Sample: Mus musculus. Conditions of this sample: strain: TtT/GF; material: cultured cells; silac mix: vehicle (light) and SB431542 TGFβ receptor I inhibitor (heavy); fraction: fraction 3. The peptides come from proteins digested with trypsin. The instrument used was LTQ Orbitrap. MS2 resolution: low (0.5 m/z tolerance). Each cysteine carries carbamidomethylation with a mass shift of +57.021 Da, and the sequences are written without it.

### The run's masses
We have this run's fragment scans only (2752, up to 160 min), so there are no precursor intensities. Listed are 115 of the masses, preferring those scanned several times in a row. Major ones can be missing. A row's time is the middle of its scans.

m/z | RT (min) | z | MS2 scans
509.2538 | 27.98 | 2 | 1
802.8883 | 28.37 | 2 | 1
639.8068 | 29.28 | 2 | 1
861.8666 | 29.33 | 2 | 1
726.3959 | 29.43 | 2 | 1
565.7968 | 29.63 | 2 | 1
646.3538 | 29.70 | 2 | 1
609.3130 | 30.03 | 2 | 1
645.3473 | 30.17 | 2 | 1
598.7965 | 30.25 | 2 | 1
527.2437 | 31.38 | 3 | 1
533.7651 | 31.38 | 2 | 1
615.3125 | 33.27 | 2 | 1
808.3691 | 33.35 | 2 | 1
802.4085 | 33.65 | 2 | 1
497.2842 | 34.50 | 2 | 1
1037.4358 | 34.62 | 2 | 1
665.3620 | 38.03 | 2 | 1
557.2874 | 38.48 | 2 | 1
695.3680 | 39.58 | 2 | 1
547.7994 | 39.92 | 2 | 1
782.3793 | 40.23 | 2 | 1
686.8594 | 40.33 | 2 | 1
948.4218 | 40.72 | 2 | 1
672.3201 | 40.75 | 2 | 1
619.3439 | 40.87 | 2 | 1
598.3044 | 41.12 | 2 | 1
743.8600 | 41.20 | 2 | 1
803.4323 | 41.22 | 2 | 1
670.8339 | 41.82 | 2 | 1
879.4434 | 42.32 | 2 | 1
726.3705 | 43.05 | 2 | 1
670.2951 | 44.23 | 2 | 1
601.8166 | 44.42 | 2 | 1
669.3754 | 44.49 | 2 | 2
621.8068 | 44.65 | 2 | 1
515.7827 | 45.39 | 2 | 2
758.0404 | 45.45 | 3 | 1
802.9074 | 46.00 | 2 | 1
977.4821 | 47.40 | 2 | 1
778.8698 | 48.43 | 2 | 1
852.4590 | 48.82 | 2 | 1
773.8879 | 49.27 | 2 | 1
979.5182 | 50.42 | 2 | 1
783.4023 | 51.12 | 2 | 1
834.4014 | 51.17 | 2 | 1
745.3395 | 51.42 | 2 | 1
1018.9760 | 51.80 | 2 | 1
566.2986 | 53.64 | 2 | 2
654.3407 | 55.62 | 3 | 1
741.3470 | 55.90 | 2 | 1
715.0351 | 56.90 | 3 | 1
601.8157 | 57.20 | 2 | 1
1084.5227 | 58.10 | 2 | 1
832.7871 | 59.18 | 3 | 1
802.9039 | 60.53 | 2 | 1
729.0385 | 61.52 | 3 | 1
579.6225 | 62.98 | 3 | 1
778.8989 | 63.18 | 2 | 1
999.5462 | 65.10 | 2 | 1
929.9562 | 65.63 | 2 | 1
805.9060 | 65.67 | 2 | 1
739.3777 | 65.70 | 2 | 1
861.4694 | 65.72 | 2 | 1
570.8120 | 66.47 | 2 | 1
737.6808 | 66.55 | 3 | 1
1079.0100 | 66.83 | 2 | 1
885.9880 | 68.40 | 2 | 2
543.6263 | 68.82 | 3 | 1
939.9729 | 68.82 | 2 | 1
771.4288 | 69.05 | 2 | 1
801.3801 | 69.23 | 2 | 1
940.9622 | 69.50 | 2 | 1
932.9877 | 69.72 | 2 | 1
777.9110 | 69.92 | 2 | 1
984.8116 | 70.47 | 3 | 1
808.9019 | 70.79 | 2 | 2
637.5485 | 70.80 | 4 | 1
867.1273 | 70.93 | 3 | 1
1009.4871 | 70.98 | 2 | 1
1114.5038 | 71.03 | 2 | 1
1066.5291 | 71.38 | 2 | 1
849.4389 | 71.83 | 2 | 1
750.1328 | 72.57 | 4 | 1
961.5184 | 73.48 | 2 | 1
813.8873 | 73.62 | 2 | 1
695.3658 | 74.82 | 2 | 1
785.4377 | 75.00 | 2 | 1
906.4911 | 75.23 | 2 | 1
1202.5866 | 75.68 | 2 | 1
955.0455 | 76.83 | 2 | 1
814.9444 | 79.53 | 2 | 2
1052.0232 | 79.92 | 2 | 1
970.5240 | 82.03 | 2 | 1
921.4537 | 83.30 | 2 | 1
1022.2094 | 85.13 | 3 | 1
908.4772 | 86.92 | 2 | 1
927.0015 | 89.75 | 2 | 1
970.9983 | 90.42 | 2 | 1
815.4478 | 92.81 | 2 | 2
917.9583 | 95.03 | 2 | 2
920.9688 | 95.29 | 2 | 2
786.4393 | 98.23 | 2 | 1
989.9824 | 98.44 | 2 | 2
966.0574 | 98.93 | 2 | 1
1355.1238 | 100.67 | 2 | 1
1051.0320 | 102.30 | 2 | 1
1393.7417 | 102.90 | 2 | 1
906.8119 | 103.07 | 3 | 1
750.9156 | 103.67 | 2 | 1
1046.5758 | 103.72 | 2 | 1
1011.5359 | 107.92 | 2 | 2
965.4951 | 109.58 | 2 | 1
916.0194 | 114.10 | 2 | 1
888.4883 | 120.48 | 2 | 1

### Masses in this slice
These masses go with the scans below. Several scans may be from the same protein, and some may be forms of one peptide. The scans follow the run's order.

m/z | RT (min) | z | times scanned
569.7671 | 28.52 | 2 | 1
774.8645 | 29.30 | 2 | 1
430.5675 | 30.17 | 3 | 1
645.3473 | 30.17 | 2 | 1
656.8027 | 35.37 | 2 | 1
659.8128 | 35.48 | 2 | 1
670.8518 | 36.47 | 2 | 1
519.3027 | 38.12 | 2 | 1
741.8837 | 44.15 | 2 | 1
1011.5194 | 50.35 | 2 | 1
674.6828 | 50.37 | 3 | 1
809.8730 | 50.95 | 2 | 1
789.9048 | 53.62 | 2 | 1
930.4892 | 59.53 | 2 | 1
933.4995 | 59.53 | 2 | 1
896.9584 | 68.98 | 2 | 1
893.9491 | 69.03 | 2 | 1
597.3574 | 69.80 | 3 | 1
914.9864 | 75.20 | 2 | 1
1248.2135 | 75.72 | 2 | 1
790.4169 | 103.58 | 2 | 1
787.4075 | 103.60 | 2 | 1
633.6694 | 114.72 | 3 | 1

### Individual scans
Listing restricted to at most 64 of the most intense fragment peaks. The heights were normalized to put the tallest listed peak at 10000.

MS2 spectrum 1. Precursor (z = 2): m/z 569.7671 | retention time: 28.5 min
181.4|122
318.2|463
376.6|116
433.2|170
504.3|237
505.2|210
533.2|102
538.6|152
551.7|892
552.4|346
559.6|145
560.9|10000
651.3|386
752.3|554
Candidate: EGAETFADHR[+6.0201]
Match confidence: firm, 99%
Fragment assignments: 318.2 is y2, 433.2 is y3, 504.3 is y4, 651.3 is y5, 752.3 is y6, 560.9 is precursor-H2O^2

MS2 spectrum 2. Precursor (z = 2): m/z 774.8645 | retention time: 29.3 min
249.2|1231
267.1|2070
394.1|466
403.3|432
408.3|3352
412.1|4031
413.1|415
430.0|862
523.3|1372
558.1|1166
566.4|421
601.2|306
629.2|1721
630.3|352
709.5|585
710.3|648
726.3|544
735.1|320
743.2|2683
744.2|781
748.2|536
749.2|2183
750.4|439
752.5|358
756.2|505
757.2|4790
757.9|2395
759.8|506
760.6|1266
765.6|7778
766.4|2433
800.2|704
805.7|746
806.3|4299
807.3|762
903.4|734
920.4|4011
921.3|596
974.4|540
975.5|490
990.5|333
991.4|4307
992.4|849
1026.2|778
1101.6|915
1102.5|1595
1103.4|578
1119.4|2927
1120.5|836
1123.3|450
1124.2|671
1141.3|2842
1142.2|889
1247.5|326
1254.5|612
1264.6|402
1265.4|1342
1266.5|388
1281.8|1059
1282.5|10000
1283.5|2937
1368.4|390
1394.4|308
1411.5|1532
Candidate: HEYQANGPEDLNR[+6.0201]
Match confidence: firm, 99%
Fragment assignments: 408.3 is y3, 523.3 is y4, 749.2 is y6, 806.3 is y7, 920.4 is y8, 991.4 is y9, 1119.4 is y10, 1282.5 is y11, 1411.5 is y12, 267.1 is b2, 430.0 is b3, 558.1 is b4, 629.2 is b5, 743.2 is b6, 800.2 is b7, 1026.2 is b9, 1141.3 is b10, 1254.5 is b11, 1368.4 is b12, 903.4 is y8-NH3, 974.4 is y9-NH3, 1102.5 is y10-NH3, 1264.6 is y11-H2O, 1265.4 is y11-NH3, 412.1 is b3-H2O, 726.3 is b6-NH3, 1123.3 is b10-H2O, 1124.2 is b10-NH3, 601.2 is a5, 765.6 is precursor-H2O^2, 413.1 is b3-H2O iso1, 630.3 is b5 iso1, 744.2 is b6 iso1, 750.4 is y6 iso1, 807.3 is y7 iso1, 921.3 is y8 iso1, 992.4 is y9 iso1, 1103.4 is y10-NH3 iso1, 1120.5 is y10 iso1, 1142.2 is b10 iso1, 1266.5 is y11-NH3 iso1, 1283.5 is y11 iso1

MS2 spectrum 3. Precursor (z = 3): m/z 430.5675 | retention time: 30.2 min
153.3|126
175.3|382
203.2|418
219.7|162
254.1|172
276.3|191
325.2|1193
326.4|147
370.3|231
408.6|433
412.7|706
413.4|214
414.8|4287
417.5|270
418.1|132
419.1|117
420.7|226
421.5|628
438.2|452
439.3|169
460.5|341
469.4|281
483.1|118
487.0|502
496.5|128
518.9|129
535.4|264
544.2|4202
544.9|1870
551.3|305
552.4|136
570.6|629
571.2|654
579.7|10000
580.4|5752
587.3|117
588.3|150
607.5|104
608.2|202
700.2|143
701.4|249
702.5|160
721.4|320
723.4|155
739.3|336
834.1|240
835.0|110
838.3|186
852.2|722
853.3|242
Candidate: MADK[+6.0201]DGDLIATK[+6.0201]
Match confidence: firm, 99%
Fragment assignments: 325.2 is y3, 438.2 is y4, 551.3 is y5, 487.0 is y9^2, 544.2 is y10^2, 579.7 is y11^2, 203.2 is b2, 739.3 is b7, 370.3 is b7^2, 852.2 is b8, 439.3 is y4 iso1, 552.4 is y5 iso1, 853.3 is b8 iso1

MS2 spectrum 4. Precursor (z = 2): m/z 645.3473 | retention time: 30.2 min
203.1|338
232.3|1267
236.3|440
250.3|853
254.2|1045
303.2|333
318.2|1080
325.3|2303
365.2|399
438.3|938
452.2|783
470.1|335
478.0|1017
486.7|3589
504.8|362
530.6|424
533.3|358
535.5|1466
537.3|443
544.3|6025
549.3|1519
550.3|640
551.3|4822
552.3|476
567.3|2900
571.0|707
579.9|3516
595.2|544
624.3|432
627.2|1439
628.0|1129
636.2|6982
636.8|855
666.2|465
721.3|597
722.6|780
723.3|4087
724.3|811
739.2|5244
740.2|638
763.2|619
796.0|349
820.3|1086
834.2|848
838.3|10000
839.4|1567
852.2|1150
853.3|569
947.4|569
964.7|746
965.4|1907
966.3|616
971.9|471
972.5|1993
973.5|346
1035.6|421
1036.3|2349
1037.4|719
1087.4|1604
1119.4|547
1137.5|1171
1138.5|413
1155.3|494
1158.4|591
The same neutral mass as scan 3, at another charge and at about the same time. The peaks in common include that scan's b7, b8, y3, y4, y5, y9^2, y10^2 and y11^2.
Candidate: MADK[+6.0201]DGDLIATK[+6.0201]
Match confidence: firm, 99%
Fragment assignments: 254.2 is y2, 325.3 is y3, 438.3 is y4, 551.3 is y5, 666.2 is y6, 723.3 is y7, 838.3 is y8, 972.5 is y9, 486.7 is y9^2, 1087.4 is y10, 544.3 is y10^2, 579.9 is y11^2, 203.1 is b2, 318.2 is b3, 452.2 is b4, 567.3 is b5, 624.3 is b6, 739.2 is b7, 852.2 is b8, 965.4 is b9, 1036.3 is b10, 1137.5 is b11, 533.3 is y5-H2O, 549.3 is b5-H2O, 721.3 is b7-H2O, 834.2 is b8-H2O, 947.4 is b9-H2O, 1119.4 is b11-H2O, 636.2 is precursor-H2O^2, 552.3 is y5 iso1, 724.3 is y7 iso1, 740.2 is b7 iso1, 839.4 is y8 iso1, 853.3 is b8 iso1, 966.3 is b9 iso1, 973.5 is y9 iso1, 1037.4 is b10 iso1, 1138.5 is b11 iso1

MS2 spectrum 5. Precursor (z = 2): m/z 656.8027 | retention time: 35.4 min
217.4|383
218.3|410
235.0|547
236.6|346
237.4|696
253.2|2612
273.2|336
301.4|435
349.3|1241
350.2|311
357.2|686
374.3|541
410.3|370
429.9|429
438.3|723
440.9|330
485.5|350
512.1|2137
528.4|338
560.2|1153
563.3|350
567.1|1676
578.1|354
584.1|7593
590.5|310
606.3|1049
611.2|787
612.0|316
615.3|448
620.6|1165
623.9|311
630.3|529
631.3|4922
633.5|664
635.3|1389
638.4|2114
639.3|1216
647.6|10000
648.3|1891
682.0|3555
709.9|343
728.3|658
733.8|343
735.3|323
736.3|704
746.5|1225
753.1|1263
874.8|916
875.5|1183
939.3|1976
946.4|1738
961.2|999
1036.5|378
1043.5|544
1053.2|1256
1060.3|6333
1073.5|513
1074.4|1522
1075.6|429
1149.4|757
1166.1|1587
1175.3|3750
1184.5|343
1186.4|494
Candidate: HDNAEDAWNLK
Match confidence: firm, 99%
Fragment assignments: 374.3 is y3, 560.2 is y4, 631.3 is y5, 746.5 is y6, 875.5 is y7, 946.4 is y8, 1060.3 is y9, 1175.3 is y10, 253.2 is b2, 567.1 is b5, 682.0 is b6, 753.1 is b7, 939.3 is b8, 1053.2 is b9, 1166.1 is b10, 584.1 is b10^2, 357.2 is y3-NH3, 728.3 is y6-H2O, 1043.5 is y9-NH3, 235.0 is b2-H2O, 735.3 is b7-H2O, 736.3 is b7-NH3, 1149.4 is b10-NH3, 647.6 is precursor-H2O^2

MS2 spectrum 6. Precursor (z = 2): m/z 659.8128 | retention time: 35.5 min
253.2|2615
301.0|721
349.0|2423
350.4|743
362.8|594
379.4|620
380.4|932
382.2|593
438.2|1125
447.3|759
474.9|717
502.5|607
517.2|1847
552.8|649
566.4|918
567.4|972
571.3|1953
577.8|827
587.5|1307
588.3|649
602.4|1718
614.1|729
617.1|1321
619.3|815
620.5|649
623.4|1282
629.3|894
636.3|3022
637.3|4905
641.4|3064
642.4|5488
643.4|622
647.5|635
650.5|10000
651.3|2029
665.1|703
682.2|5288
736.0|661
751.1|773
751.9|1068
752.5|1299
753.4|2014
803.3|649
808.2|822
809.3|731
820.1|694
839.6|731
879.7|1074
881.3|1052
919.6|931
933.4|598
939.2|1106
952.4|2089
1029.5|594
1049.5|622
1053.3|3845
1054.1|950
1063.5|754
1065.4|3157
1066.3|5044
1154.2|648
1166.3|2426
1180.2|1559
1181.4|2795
Against scan 5, the neutral mass is about 6.02 Da heavier. The peaks in common include that scan's b2, b5, b6, b7, b8, b9 and b10. Shifted by that mass: scan 5's y3 to 380.4, y4 to 566.4, y5 to 637.3, y6 to 752.5, y7 to 881.3.
Candidate: HDNAEDAWNLK[+6.0201]
Match confidence: firm, 99%
Fragment assignments: 380.4 is y3, 566.4 is y4, 637.3 is y5, 752.5 is y6, 881.3 is y7, 952.4 is y8, 1066.3 is y9, 1181.4 is y10, 253.2 is b2, 438.2 is b4, 567.4 is b5, 682.2 is b6, 753.4 is b7, 939.2 is b8, 1053.3 is b9, 1166.3 is b10, 1049.5 is y9-NH3, 349.0 is b3-H2O, 665.1 is b6-NH3, 650.5 is precursor-H2O^2, 1054.1 is b9 iso1

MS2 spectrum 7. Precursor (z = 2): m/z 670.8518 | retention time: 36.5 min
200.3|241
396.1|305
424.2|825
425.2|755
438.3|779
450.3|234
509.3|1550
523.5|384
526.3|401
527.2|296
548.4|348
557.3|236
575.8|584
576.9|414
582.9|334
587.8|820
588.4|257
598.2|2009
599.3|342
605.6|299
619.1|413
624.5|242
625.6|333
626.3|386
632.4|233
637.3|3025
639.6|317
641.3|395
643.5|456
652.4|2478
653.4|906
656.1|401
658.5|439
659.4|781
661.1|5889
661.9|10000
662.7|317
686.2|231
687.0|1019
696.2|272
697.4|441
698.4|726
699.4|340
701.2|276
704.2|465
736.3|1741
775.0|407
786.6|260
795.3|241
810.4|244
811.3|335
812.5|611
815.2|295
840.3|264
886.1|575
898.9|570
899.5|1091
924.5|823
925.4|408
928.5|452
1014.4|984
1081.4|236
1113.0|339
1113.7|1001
Candidate: QVVDYVQAQER[+6.0201]
Match confidence: firm, 99%
Fragment assignments: 438.3 is y3, 509.3 is y4, 637.3 is y5, 736.3 is y6, 899.5 is y7, 1014.4 is y8, 1113.7 is y9, 704.2 is b6, 424.2 is b4-H2O, 661.9 is precursor-H2O^2

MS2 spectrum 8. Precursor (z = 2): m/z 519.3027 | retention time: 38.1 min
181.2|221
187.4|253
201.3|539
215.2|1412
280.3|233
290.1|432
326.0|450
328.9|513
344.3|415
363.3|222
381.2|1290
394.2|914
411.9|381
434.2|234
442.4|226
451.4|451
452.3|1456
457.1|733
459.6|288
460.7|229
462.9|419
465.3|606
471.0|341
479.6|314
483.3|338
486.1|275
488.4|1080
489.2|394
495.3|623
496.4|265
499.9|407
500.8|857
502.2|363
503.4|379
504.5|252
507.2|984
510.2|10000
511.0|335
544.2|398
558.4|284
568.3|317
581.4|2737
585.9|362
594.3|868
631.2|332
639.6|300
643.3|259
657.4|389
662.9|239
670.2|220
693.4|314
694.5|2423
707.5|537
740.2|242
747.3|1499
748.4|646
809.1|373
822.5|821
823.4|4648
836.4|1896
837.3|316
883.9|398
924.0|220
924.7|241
Candidate: LTELEATVR[+6.0201]
Match confidence: firm, 99%
Fragment assignments: 181.2 is y1, 280.3 is y2, 381.2 is y3, 452.3 is y4, 581.4 is y5, 694.5 is y6, 823.4 is y7, 215.2 is b2, 457.1 is b4, 657.4 is b6, 434.2 is y4-H2O, 568.3 is b5-H2O, 510.2 is precursor-H2O^2

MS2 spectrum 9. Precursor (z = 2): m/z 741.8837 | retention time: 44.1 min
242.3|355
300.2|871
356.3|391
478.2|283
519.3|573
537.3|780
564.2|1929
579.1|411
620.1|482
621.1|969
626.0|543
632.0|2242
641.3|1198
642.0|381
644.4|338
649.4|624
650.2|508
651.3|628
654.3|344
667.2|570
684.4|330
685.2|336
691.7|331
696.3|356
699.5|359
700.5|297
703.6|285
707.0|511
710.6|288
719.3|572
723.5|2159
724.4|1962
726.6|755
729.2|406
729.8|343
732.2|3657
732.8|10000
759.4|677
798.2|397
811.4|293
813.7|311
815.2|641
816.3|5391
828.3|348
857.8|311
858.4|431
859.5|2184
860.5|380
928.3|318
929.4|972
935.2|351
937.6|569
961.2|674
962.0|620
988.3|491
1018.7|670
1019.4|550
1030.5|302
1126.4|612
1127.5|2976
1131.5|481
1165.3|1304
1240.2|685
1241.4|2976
Candidate: QINPTLGSQEDFK[+6.0201]
Match confidence: firm, 99%
Fragment assignments: 300.2 is y2, 759.4 is y6, 816.3 is y7, 929.4 is y8, 1030.5 is y9, 1127.5 is y10, 564.2 is y10^2, 1241.4 is y11, 621.1 is y11^2, 724.4 is b7, 811.4 is b8, 654.3 is y5-H2O, 798.2 is y7-H2O, 537.3 is b5-NH3, 732.8 is precursor-H2O^2

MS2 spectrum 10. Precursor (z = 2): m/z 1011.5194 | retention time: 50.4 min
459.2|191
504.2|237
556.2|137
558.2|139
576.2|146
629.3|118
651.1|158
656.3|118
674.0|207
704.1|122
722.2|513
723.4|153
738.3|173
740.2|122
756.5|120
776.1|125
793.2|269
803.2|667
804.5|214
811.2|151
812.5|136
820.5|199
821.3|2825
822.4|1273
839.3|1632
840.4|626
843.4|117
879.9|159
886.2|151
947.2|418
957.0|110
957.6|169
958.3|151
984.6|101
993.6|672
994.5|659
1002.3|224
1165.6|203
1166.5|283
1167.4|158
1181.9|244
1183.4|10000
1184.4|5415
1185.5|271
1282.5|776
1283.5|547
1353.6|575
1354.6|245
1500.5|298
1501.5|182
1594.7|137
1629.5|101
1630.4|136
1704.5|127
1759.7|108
Candidate: EK[+6.0201]EEFAVPENSTVQQFK[+6.0201]
Match confidence: firm, 99%
Fragment assignments: 1183.4 is y10, 1282.5 is y11, 1353.6 is y12, 1500.5 is y13, 839.3 is b7, 1165.6 is y10-H2O, 1166.5 is y10-NH3, 504.2 is b4-H2O, 722.2 is b6-H2O, 821.3 is b7-H2O, 1002.3 is precursor-H2O^2, 723.4 is b6-H2O iso1, 822.4 is b7-H2O iso1, 840.4 is b7 iso1, 1167.4 is y10-NH3 iso1, 1184.4 is y10 iso1, 1283.5 is y11 iso1, 1354.6 is y12 iso1, 1501.5 is y13 iso1

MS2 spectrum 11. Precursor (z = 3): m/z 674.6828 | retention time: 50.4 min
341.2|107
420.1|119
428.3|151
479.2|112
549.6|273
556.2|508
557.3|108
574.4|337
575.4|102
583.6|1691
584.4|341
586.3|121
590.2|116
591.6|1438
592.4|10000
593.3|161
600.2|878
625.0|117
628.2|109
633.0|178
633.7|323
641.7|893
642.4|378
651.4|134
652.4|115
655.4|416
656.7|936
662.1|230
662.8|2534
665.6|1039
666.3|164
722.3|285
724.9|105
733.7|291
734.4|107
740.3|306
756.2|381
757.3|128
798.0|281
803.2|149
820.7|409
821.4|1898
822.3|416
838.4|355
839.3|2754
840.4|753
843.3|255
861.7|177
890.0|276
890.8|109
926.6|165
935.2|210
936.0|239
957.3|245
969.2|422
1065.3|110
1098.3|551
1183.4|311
Candidate: EK[+6.0201]EEFAVPENSTVQQFK[+6.0201]
Match confidence: firm, 99%
Fragment assignments: 556.2 is y4, 655.4 is y5, 756.2 is y6, 843.3 is y7, 957.3 is y8, 1183.4 is y10, 592.4 is y10^2, 641.7 is y11^2, 740.3 is b6, 839.3 is b7, 633.7 is b11^2, 798.0 is b14^2, 722.3 is b6-H2O, 821.4 is b7-H2O, 583.6 is y10-H2O^2 or y10-NH3^2, 557.3 is y4 iso1, 757.3 is y6 iso1, 840.4 is b7 iso1

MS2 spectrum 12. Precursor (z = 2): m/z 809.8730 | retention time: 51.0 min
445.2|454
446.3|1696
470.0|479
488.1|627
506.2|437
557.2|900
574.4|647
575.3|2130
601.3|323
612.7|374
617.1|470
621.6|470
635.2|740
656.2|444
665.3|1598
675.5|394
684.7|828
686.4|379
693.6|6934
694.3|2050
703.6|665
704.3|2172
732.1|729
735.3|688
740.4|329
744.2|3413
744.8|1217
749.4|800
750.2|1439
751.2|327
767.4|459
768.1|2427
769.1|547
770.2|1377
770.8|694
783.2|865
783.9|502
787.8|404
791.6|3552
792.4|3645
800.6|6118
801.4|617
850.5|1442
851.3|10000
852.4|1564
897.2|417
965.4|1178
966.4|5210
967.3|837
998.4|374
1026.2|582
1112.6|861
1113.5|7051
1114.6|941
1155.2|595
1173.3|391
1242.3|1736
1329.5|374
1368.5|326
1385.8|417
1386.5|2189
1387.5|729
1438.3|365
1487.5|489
Candidate: MTGSEFDFEEMK[+6.0201]R[+6.0201]
Match confidence: firm, 99%
Fragment assignments: 446.3 is y3, 575.3 is y4, 704.3 is y5, 851.3 is y6, 966.4 is y7, 1113.5 is y8, 1242.3 is y9, 1329.5 is y10, 665.3 is y10^2, 1386.5 is y11, 693.6 is y11^2, 1487.5 is y12, 744.2 is y12^2, 506.2 is b5, 768.1 is b7, 1173.3 is b10, 1438.3 is b12, 686.4 is y5-H2O, 1368.5 is y11-H2O, 684.7 is y11-H2O^2, 488.1 is b5-H2O, 635.2 is b6-H2O, 750.2 is b7-H2O, 897.2 is b8-H2O, 1026.2 is b9-H2O, 557.2 is y4-H2O or y8^2, 800.6 is precursor-H2O^2, 751.2 is b7-H2O iso1, 769.1 is b7 iso1, 852.4 is y6 iso1, 967.3 is y7 iso1, 1114.6 is y8 iso1, 1387.5 is y11 iso1

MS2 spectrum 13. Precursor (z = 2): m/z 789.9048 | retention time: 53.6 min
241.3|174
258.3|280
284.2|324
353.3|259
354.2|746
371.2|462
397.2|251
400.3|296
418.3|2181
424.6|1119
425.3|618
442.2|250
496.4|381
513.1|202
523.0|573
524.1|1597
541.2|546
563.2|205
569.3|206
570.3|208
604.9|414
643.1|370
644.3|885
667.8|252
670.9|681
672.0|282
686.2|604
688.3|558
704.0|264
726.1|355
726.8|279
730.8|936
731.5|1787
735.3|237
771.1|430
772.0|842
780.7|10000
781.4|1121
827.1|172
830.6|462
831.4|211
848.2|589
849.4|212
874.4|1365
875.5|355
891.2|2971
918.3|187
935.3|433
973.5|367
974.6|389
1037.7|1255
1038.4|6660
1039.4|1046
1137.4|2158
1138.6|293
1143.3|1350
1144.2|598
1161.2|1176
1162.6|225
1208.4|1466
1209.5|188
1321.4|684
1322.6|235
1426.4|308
Candidate: QELAVFCSPEPPAK[+6.0201]
Match confidence: firm, 99%
Fragment assignments: 418.3 is y4, 644.3 is y6, 731.5 is y7, 891.2 is y8, 1038.4 is y9, 1137.4 is y10, 569.3 is y10^2, 1208.4 is y11, 1321.4 is y12, 371.2 is b3, 442.2 is b4, 541.2 is b5, 688.3 is b6, 848.2 is b7, 935.3 is b8, 1161.2 is b10, 1426.4 is b13, 874.4 is y8-NH3, 354.2 is b3-NH3, 523.0 is b5-H2O, 524.1 is b5-NH3, 918.3 is b8-NH3, 1143.3 is b10-H2O, 513.1 is a5, 780.7 is precursor-H2O^2, 849.4 is b7 iso1, 875.5 is y8-NH3 iso1, 1039.4 is y9 iso1, 1138.6 is y10 iso1, 1209.5 is y11 iso1, 1322.6 is y12 iso1

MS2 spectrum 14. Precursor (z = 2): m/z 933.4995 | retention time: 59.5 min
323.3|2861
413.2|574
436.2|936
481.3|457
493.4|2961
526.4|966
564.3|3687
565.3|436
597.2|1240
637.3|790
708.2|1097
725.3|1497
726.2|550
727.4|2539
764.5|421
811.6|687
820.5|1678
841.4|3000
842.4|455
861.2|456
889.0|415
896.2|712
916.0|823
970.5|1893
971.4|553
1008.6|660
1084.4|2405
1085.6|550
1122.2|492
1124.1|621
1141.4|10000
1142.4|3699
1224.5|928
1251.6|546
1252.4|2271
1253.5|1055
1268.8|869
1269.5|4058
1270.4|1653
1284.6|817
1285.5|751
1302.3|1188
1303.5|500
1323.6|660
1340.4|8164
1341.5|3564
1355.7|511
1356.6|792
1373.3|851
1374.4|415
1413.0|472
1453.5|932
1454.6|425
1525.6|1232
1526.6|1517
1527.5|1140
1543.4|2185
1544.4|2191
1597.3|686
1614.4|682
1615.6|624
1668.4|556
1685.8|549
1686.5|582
Candidate: LLGEIAQGNENYAGIAAR[+6.0201]
Match confidence: firm, 99%
Fragment assignments: 323.3 is y3, 436.2 is y4, 493.4 is y5, 564.3 is y6, 727.4 is y7, 841.4 is y8, 970.5 is y9, 1084.4 is y10, 1141.4 is y11, 1269.5 is y12, 1340.4 is y13, 1453.5 is y14, 820.5 is y16^2, 413.2 is b4, 526.4 is b5, 597.2 is b6, 725.3 is b7, 896.2 is b9, 1302.3 is b12, 1543.4 is b15, 1685.8 is b17, 1251.6 is y12-H2O, 1252.4 is y12-NH3, 1323.6 is y13-NH3, 708.2 is b7-NH3, 1284.6 is b12-H2O, 1355.7 is b13-H2O, 1356.6 is b13-NH3, 1525.6 is b15-H2O, 1526.6 is b15-NH3, 565.3 is y6 iso1, 726.2 is b7 iso1, 842.4 is y8 iso1, 971.4 is y9 iso1, 1085.6 is y10 iso1, 1142.4 is y11 iso1, 1253.5 is y12-NH3 iso1, 1270.4 is y12 iso1, 1303.5 is b12 iso1, 1341.5 is y13 iso1, 1454.6 is y14 iso1, 1527.5 is b15-NH3 iso1, 1544.4 is b15 iso1

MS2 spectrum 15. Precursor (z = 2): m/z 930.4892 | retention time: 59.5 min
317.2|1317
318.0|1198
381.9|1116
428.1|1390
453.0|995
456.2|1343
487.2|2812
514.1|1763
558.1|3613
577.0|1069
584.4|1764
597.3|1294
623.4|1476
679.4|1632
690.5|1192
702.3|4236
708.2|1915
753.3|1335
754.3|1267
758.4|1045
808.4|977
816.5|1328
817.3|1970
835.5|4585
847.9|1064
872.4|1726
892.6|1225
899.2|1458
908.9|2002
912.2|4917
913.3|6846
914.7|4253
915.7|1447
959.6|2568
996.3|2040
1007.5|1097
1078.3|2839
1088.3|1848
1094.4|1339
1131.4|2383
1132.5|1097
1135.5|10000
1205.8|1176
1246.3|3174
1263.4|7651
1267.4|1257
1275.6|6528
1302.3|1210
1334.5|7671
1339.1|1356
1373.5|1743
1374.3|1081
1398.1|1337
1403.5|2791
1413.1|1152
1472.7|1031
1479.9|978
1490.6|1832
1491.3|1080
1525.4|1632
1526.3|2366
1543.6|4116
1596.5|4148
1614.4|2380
Compared with scan 14, the neutral mass is about 6.02 Da lighter. The peaks in common include scan 14's b6, b12 and b15. Shifted by that mass: that scan's y3 to 317.2, y5 to 487.2, y6 to 558.1, y8 to 835.5, y10 to 1078.3.
Candidate: LLGEIAQGNENYAGIAAR
Match confidence: firm, 99%
Fragment assignments: 317.2 is y3, 487.2 is y5, 558.1 is y6, 835.5 is y8, 1078.3 is y10, 1135.5 is y11, 1263.4 is y12, 1334.5 is y13, 597.3 is b6, 1302.3 is b12, 1373.5 is b13, 1543.6 is b15, 708.2 is b7-NH3, 1007.5 is b10-H2O, 1525.4 is b15-H2O, 1596.5 is b16-H2O, 817.3 is y8-H2O or y16^2, 1374.3 is b13 iso1

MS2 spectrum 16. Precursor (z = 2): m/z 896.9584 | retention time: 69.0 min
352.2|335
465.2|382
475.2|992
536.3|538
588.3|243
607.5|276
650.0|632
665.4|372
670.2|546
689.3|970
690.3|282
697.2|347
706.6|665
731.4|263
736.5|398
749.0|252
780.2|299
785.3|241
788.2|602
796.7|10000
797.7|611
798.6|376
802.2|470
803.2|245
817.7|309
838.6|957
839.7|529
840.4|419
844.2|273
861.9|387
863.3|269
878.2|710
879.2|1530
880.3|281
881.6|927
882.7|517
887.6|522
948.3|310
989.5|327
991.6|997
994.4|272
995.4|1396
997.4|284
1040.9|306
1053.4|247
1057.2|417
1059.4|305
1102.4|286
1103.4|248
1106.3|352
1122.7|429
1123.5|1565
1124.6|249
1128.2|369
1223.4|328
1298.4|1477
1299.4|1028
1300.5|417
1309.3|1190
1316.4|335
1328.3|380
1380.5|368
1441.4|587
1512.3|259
Candidate: ISPDAWQVCAEALAQK[+6.0201]
Match confidence: firm, 99%
Fragment assignments: 352.2 is y3, 465.2 is y4, 536.3 is y5, 665.4 is y6, 736.5 is y7, 995.4 is y9, 1123.5 is y10, 796.7 is y14^2, 840.4 is y15^2, 670.2 is b6, 1057.2 is b9, 1441.4 is b13, 780.2 is b7-H2O, 1124.6 is y10 iso1

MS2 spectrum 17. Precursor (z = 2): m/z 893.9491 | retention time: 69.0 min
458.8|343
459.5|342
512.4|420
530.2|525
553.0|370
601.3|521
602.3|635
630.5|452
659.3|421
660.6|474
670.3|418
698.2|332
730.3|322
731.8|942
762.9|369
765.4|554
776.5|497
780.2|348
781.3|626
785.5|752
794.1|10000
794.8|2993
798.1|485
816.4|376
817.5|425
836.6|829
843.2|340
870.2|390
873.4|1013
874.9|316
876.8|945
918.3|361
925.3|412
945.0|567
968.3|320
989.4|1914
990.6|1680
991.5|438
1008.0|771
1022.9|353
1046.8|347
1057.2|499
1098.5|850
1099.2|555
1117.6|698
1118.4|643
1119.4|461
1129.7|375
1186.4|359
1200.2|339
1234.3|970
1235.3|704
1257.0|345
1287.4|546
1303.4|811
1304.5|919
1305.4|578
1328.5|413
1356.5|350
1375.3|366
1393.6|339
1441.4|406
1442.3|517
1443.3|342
Against scan 16, this peptide measures about 6.02 Da lighter. Shared peaks include that scan's b6 and b13. Shifted by that mass: that scan's y5 to 530.2, y6 to 659.3, y7 to 730.3, y9 to 989.4, y10 to 1117.6.
Candidate: ISPDAWQVCAEALAQK
Match confidence: firm, 99%
Fragment assignments: 530.2 is y5, 659.3 is y6, 730.3 is y7, 989.4 is y9, 1117.6 is y10, 1303.4 is y11, 794.1 is y14^2, 670.3 is b6, 1328.5 is b12, 1441.4 is b13, 873.4 is y8-NH3, 780.2 is b7-H2O, 781.3 is b7-NH3

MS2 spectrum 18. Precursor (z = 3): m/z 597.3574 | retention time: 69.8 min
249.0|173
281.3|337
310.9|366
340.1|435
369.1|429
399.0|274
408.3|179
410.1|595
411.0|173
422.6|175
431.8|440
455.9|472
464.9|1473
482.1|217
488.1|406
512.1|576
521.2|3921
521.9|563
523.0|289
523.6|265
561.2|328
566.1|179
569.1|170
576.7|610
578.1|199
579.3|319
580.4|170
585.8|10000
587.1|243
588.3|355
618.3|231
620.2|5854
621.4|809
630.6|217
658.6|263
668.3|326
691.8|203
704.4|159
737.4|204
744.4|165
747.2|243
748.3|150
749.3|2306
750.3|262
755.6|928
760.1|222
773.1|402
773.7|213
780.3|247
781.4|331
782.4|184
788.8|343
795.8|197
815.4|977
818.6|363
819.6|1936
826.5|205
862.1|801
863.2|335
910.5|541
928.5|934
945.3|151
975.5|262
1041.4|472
Candidate: EIR[+6.0201]PALELLEPIEQK[+6.0201]
Match confidence: firm, 99%
Fragment assignments: 410.1 is y3, 620.2 is y5, 749.3 is y6, 431.8 is y7^2, 975.5 is y8, 488.1 is y8^2, 815.4 is b7, 928.5 is b8, 464.9 is b8^2, 521.2 is b9^2, 585.8 is b10^2, 755.6 is b13^2, 819.6 is b14^2, 668.3 is b6-H2O, 910.5 is b8-H2O, 411.0 is y3 iso1, 750.3 is y6 iso1

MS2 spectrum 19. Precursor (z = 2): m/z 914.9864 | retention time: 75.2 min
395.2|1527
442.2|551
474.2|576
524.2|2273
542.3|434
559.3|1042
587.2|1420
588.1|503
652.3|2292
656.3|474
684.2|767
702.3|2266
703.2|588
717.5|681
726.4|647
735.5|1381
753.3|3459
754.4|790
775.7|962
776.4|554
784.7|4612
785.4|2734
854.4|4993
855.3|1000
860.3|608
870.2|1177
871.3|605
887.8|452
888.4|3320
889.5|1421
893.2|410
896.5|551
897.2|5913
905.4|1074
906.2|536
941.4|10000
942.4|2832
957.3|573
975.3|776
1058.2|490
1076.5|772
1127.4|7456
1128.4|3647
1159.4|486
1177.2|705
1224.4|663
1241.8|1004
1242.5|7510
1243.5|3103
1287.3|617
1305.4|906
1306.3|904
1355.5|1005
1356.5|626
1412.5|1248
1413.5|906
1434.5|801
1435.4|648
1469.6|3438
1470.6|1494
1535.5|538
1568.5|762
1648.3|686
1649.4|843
Candidate: LFVGGLDWSTTQETLR[+6.0201]
Match confidence: firm, 99%
Fragment assignments: 395.2 is y3, 524.2 is y4, 652.3 is y5, 753.3 is y6, 854.4 is y7, 941.4 is y8, 1127.4 is y9, 1242.5 is y10, 1355.5 is y11, 1412.5 is y12, 1469.6 is y13, 735.5 is y13^2, 784.7 is y14^2, 474.2 is b5, 587.2 is b6, 702.3 is b7, 888.4 is b8, 975.3 is b9, 1076.5 is b10, 1434.5 is b13, 1224.4 is y10-H2O, 726.4 is y13-H2O^2, 684.2 is b7-H2O, 957.3 is b9-H2O, 1159.4 is b11-H2O, 559.3 is a6, 860.3 is a8, 588.1 is b6 iso1, 703.2 is b7 iso1, 754.4 is y6 iso1, 855.3 is y7 iso1, 889.5 is b8 iso1, 942.4 is y8 iso1, 1128.4 is y9 iso1, 1243.5 is y10 iso1, 1356.5 is y11 iso1, 1413.5 is y12 iso1, 1435.4 is b13 iso1, 1470.6 is y13 iso1

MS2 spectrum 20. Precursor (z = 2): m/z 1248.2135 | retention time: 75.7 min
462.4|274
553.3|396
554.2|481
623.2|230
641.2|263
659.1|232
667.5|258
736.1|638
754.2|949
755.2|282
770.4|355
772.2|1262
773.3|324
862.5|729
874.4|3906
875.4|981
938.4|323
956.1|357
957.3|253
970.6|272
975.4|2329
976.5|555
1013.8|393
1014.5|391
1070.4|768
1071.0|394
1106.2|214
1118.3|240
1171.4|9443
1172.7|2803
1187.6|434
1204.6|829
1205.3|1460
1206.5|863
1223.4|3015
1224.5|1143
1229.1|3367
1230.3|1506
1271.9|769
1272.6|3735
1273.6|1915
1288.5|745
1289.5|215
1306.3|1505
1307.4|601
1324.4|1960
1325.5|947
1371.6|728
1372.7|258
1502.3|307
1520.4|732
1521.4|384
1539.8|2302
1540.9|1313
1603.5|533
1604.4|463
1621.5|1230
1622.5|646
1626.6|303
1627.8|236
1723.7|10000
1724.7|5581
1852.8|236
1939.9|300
Candidate: ELILSSEPSPAVTPVTPTTLIAPR[+6.0201]
Match confidence: firm, 99%
Fragment assignments: 874.4 is y8, 975.4 is y9, 1171.4 is y11, 1272.6 is y12, 1371.6 is y13, 1539.8 is y15, 770.4 is y15^2, 1626.6 is y16, 1723.7 is y17, 862.5 is y17^2, 1852.8 is y18, 1939.9 is y19, 970.6 is y19^2, 1013.8 is y20^2, 1070.4 is y21^2, 772.2 is b7, 1223.4 is b12, 1324.4 is b13, 1520.4 is b15, 1621.5 is b16, 659.1 is y6-NH3, 754.2 is b7-H2O, 938.4 is b9-H2O, 1106.2 is b11-H2O, 1205.3 is b12-H2O, 1306.3 is b13-H2O, 1603.5 is b16-H2O, 755.2 is b7-H2O iso1, 773.3 is b7 iso1, 875.4 is y8 iso1, 976.5 is y9 iso1, 1206.5 is b12-H2O iso1, 1224.5 is b12 iso1, 1273.6 is y12 iso1, 1307.4 is b13-H2O iso1, 1325.5 is b13 iso1, 1372.7 is y13 iso1, 1521.4 is b15 iso1, 1540.9 is y15 iso1, 1604.4 is b16-H2O iso1, 1622.5 is b16 iso1, 1627.8 is y16 iso1, 1724.7 is y17 iso1

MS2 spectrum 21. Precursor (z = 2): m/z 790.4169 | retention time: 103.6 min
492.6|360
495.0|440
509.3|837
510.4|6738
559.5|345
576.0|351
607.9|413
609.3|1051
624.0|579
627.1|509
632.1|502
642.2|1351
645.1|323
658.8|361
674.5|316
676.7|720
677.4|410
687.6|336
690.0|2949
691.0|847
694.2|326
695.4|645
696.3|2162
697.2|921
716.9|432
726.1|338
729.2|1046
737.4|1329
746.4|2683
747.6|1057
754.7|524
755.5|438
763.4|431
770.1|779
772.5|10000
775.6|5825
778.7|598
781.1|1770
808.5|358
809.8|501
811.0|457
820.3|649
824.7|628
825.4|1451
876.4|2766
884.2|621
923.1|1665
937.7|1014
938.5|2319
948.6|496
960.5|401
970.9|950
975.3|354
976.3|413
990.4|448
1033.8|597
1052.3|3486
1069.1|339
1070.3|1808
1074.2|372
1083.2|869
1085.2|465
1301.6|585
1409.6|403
Candidate: MFESFIESVPLFK[+6.0201]
Match confidence: firm, 99%
Fragment assignments: 510.4 is y4, 609.3 is y5, 696.3 is y6, 825.4 is y7, 938.5 is y8, 1301.6 is y11, 495.0 is b4, 642.2 is b5, 884.2 is b7, 1070.3 is b9, 1409.6 is b12-H2O, 697.2 is y6 iso1

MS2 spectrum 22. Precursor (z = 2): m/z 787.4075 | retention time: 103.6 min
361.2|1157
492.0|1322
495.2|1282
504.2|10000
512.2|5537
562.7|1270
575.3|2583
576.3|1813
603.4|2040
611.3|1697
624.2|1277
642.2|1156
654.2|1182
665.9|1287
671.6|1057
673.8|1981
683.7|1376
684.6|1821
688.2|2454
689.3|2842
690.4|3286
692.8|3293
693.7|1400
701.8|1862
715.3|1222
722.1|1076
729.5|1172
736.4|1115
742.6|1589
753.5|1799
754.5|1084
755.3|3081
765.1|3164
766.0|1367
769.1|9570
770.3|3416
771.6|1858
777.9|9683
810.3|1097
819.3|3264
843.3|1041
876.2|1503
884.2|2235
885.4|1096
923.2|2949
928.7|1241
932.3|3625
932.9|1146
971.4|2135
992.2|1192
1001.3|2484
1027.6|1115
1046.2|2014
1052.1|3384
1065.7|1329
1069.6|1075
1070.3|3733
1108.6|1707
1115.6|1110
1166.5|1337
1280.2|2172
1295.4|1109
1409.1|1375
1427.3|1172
Relative to scan 21, the neutral mass is about 6.02 Da lighter. Recurring here: scan 21's b4, b5, b7 and b9. Shifted by that mass: that scan's y4 to 504.2, y5 to 603.4, y6 to 690.4, y7 to 819.3, y8 to 932.3.
Candidate: MFESFIESVPLFK
Match confidence: firm, 99%
Fragment assignments: 504.2 is y4, 603.4 is y5, 690.4 is y6, 819.3 is y7, 932.3 is y8, 1166.5 is y10, 1295.4 is y11, 722.1 is y12^2, 495.2 is b4, 642.2 is b5, 755.3 is b6, 884.2 is b7, 971.4 is b8, 1070.3 is b9, 624.2 is b5-H2O, 777.9 is precursor-H2O^2

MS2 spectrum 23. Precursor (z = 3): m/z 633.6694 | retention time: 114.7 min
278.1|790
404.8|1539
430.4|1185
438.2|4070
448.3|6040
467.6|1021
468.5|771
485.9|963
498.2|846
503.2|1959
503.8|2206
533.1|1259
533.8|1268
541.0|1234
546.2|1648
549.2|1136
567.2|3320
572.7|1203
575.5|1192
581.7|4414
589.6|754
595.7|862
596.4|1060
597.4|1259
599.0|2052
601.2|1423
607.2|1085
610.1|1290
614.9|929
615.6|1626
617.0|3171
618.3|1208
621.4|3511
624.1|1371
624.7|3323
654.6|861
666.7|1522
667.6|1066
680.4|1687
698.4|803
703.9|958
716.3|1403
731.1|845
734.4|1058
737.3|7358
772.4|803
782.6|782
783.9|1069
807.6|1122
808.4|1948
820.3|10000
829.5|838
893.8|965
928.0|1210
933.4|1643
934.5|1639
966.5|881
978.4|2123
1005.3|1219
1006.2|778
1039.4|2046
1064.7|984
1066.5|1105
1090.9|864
Candidate: ETCLITFLLAGIECPR[+6.0201]
Match confidence: firm, 99%
Fragment assignments: 278.1 is y2, 438.2 is y3, 567.2 is y4, 680.4 is y5, 737.3 is y6, 808.4 is y7, 404.8 is y7^2, 698.4 is y12^2, 978.4 is b8, 546.2 is b9^2, 581.7 is b10^2, 549.2 is y4-H2O

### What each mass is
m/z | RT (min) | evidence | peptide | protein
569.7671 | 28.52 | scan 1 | EGAETFADHR[+6.0201] | Tln1
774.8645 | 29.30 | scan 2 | HEYQANGPEDLNR[+6.0201] | Dstn
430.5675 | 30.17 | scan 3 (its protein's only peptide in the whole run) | MADK[+6.0201]DGDLIATK[+6.0201] | Calu (rests on one peptide)
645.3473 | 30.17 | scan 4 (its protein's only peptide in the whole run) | MADK[+6.0201]DGDLIATK[+6.0201] | Calu (rests on one peptide)
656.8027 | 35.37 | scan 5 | HDNAEDAWNLK | Lrpprc
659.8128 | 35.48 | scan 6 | HDNAEDAWNLK[+6.0201] | Lrpprc
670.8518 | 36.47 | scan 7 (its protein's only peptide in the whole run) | QVVDYVQAQER[+6.0201] | Pml (rests on one peptide)
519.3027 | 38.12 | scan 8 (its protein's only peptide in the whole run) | LTELEATVR[+6.0201] | Dctn2 (rests on one peptide)
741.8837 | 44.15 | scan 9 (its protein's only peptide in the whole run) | QINPTLGSQEDFK[+6.0201] | Slc3a2 (rests on one peptide)
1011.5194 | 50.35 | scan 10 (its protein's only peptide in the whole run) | EK[+6.0201]EEFAVPENSTVQQFK[+6.0201] | Ubqln2 (rests on one peptide)
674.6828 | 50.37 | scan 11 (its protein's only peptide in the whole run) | EK[+6.0201]EEFAVPENSTVQQFK[+6.0201] | Ubqln2 (rests on one peptide)
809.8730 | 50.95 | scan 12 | MTGSEFDFEEMK[+6.0201]R[+6.0201] | Gdi2
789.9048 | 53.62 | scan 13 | QELAVFCSPEPPAK[+6.0201] | Tln1
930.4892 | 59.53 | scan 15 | LLGEIAQGNENYAGIAAR | Tln1
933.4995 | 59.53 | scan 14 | LLGEIAQGNENYAGIAAR[+6.0201] | Tln1
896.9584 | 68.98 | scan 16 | ISPDAWQVCAEALAQK[+6.0201] | Xpot
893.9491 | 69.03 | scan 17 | ISPDAWQVCAEALAQK | Xpot
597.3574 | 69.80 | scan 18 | EIR[+6.0201]PALELLEPIEQK[+6.0201] | Gdi2
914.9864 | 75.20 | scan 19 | LFVGGLDWSTTQETLR[+6.0201] | Dazap1
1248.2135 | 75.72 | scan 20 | ELILSSEPSPAVTPVTPTTLIAPR[+6.0201] | Snx2
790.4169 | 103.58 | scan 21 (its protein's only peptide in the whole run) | MFESFIESVPLFK[+6.0201] | Prkar2a (rests on one peptide)
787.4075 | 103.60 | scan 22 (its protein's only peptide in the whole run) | MFESFIESVPLFK | Prkar2a (rests on one peptide)
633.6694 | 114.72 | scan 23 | ETCLITFLLAGIECPR[+6.0201] | Snd1

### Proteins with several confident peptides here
- Scans 1, 13, 14 and 15: 3 peptides of Talin-1 (Tln1, P26039). These scans cover residues 1105-1122, 2007-2016 and 2155-2168 of its 2541 residues.
- Scans 12 and 18: 2 peptides of Rab GDP dissociation inhibitor beta (Gdi2, Q61598). These scans cover residues 365-379 and 424-436 of its 445 residues.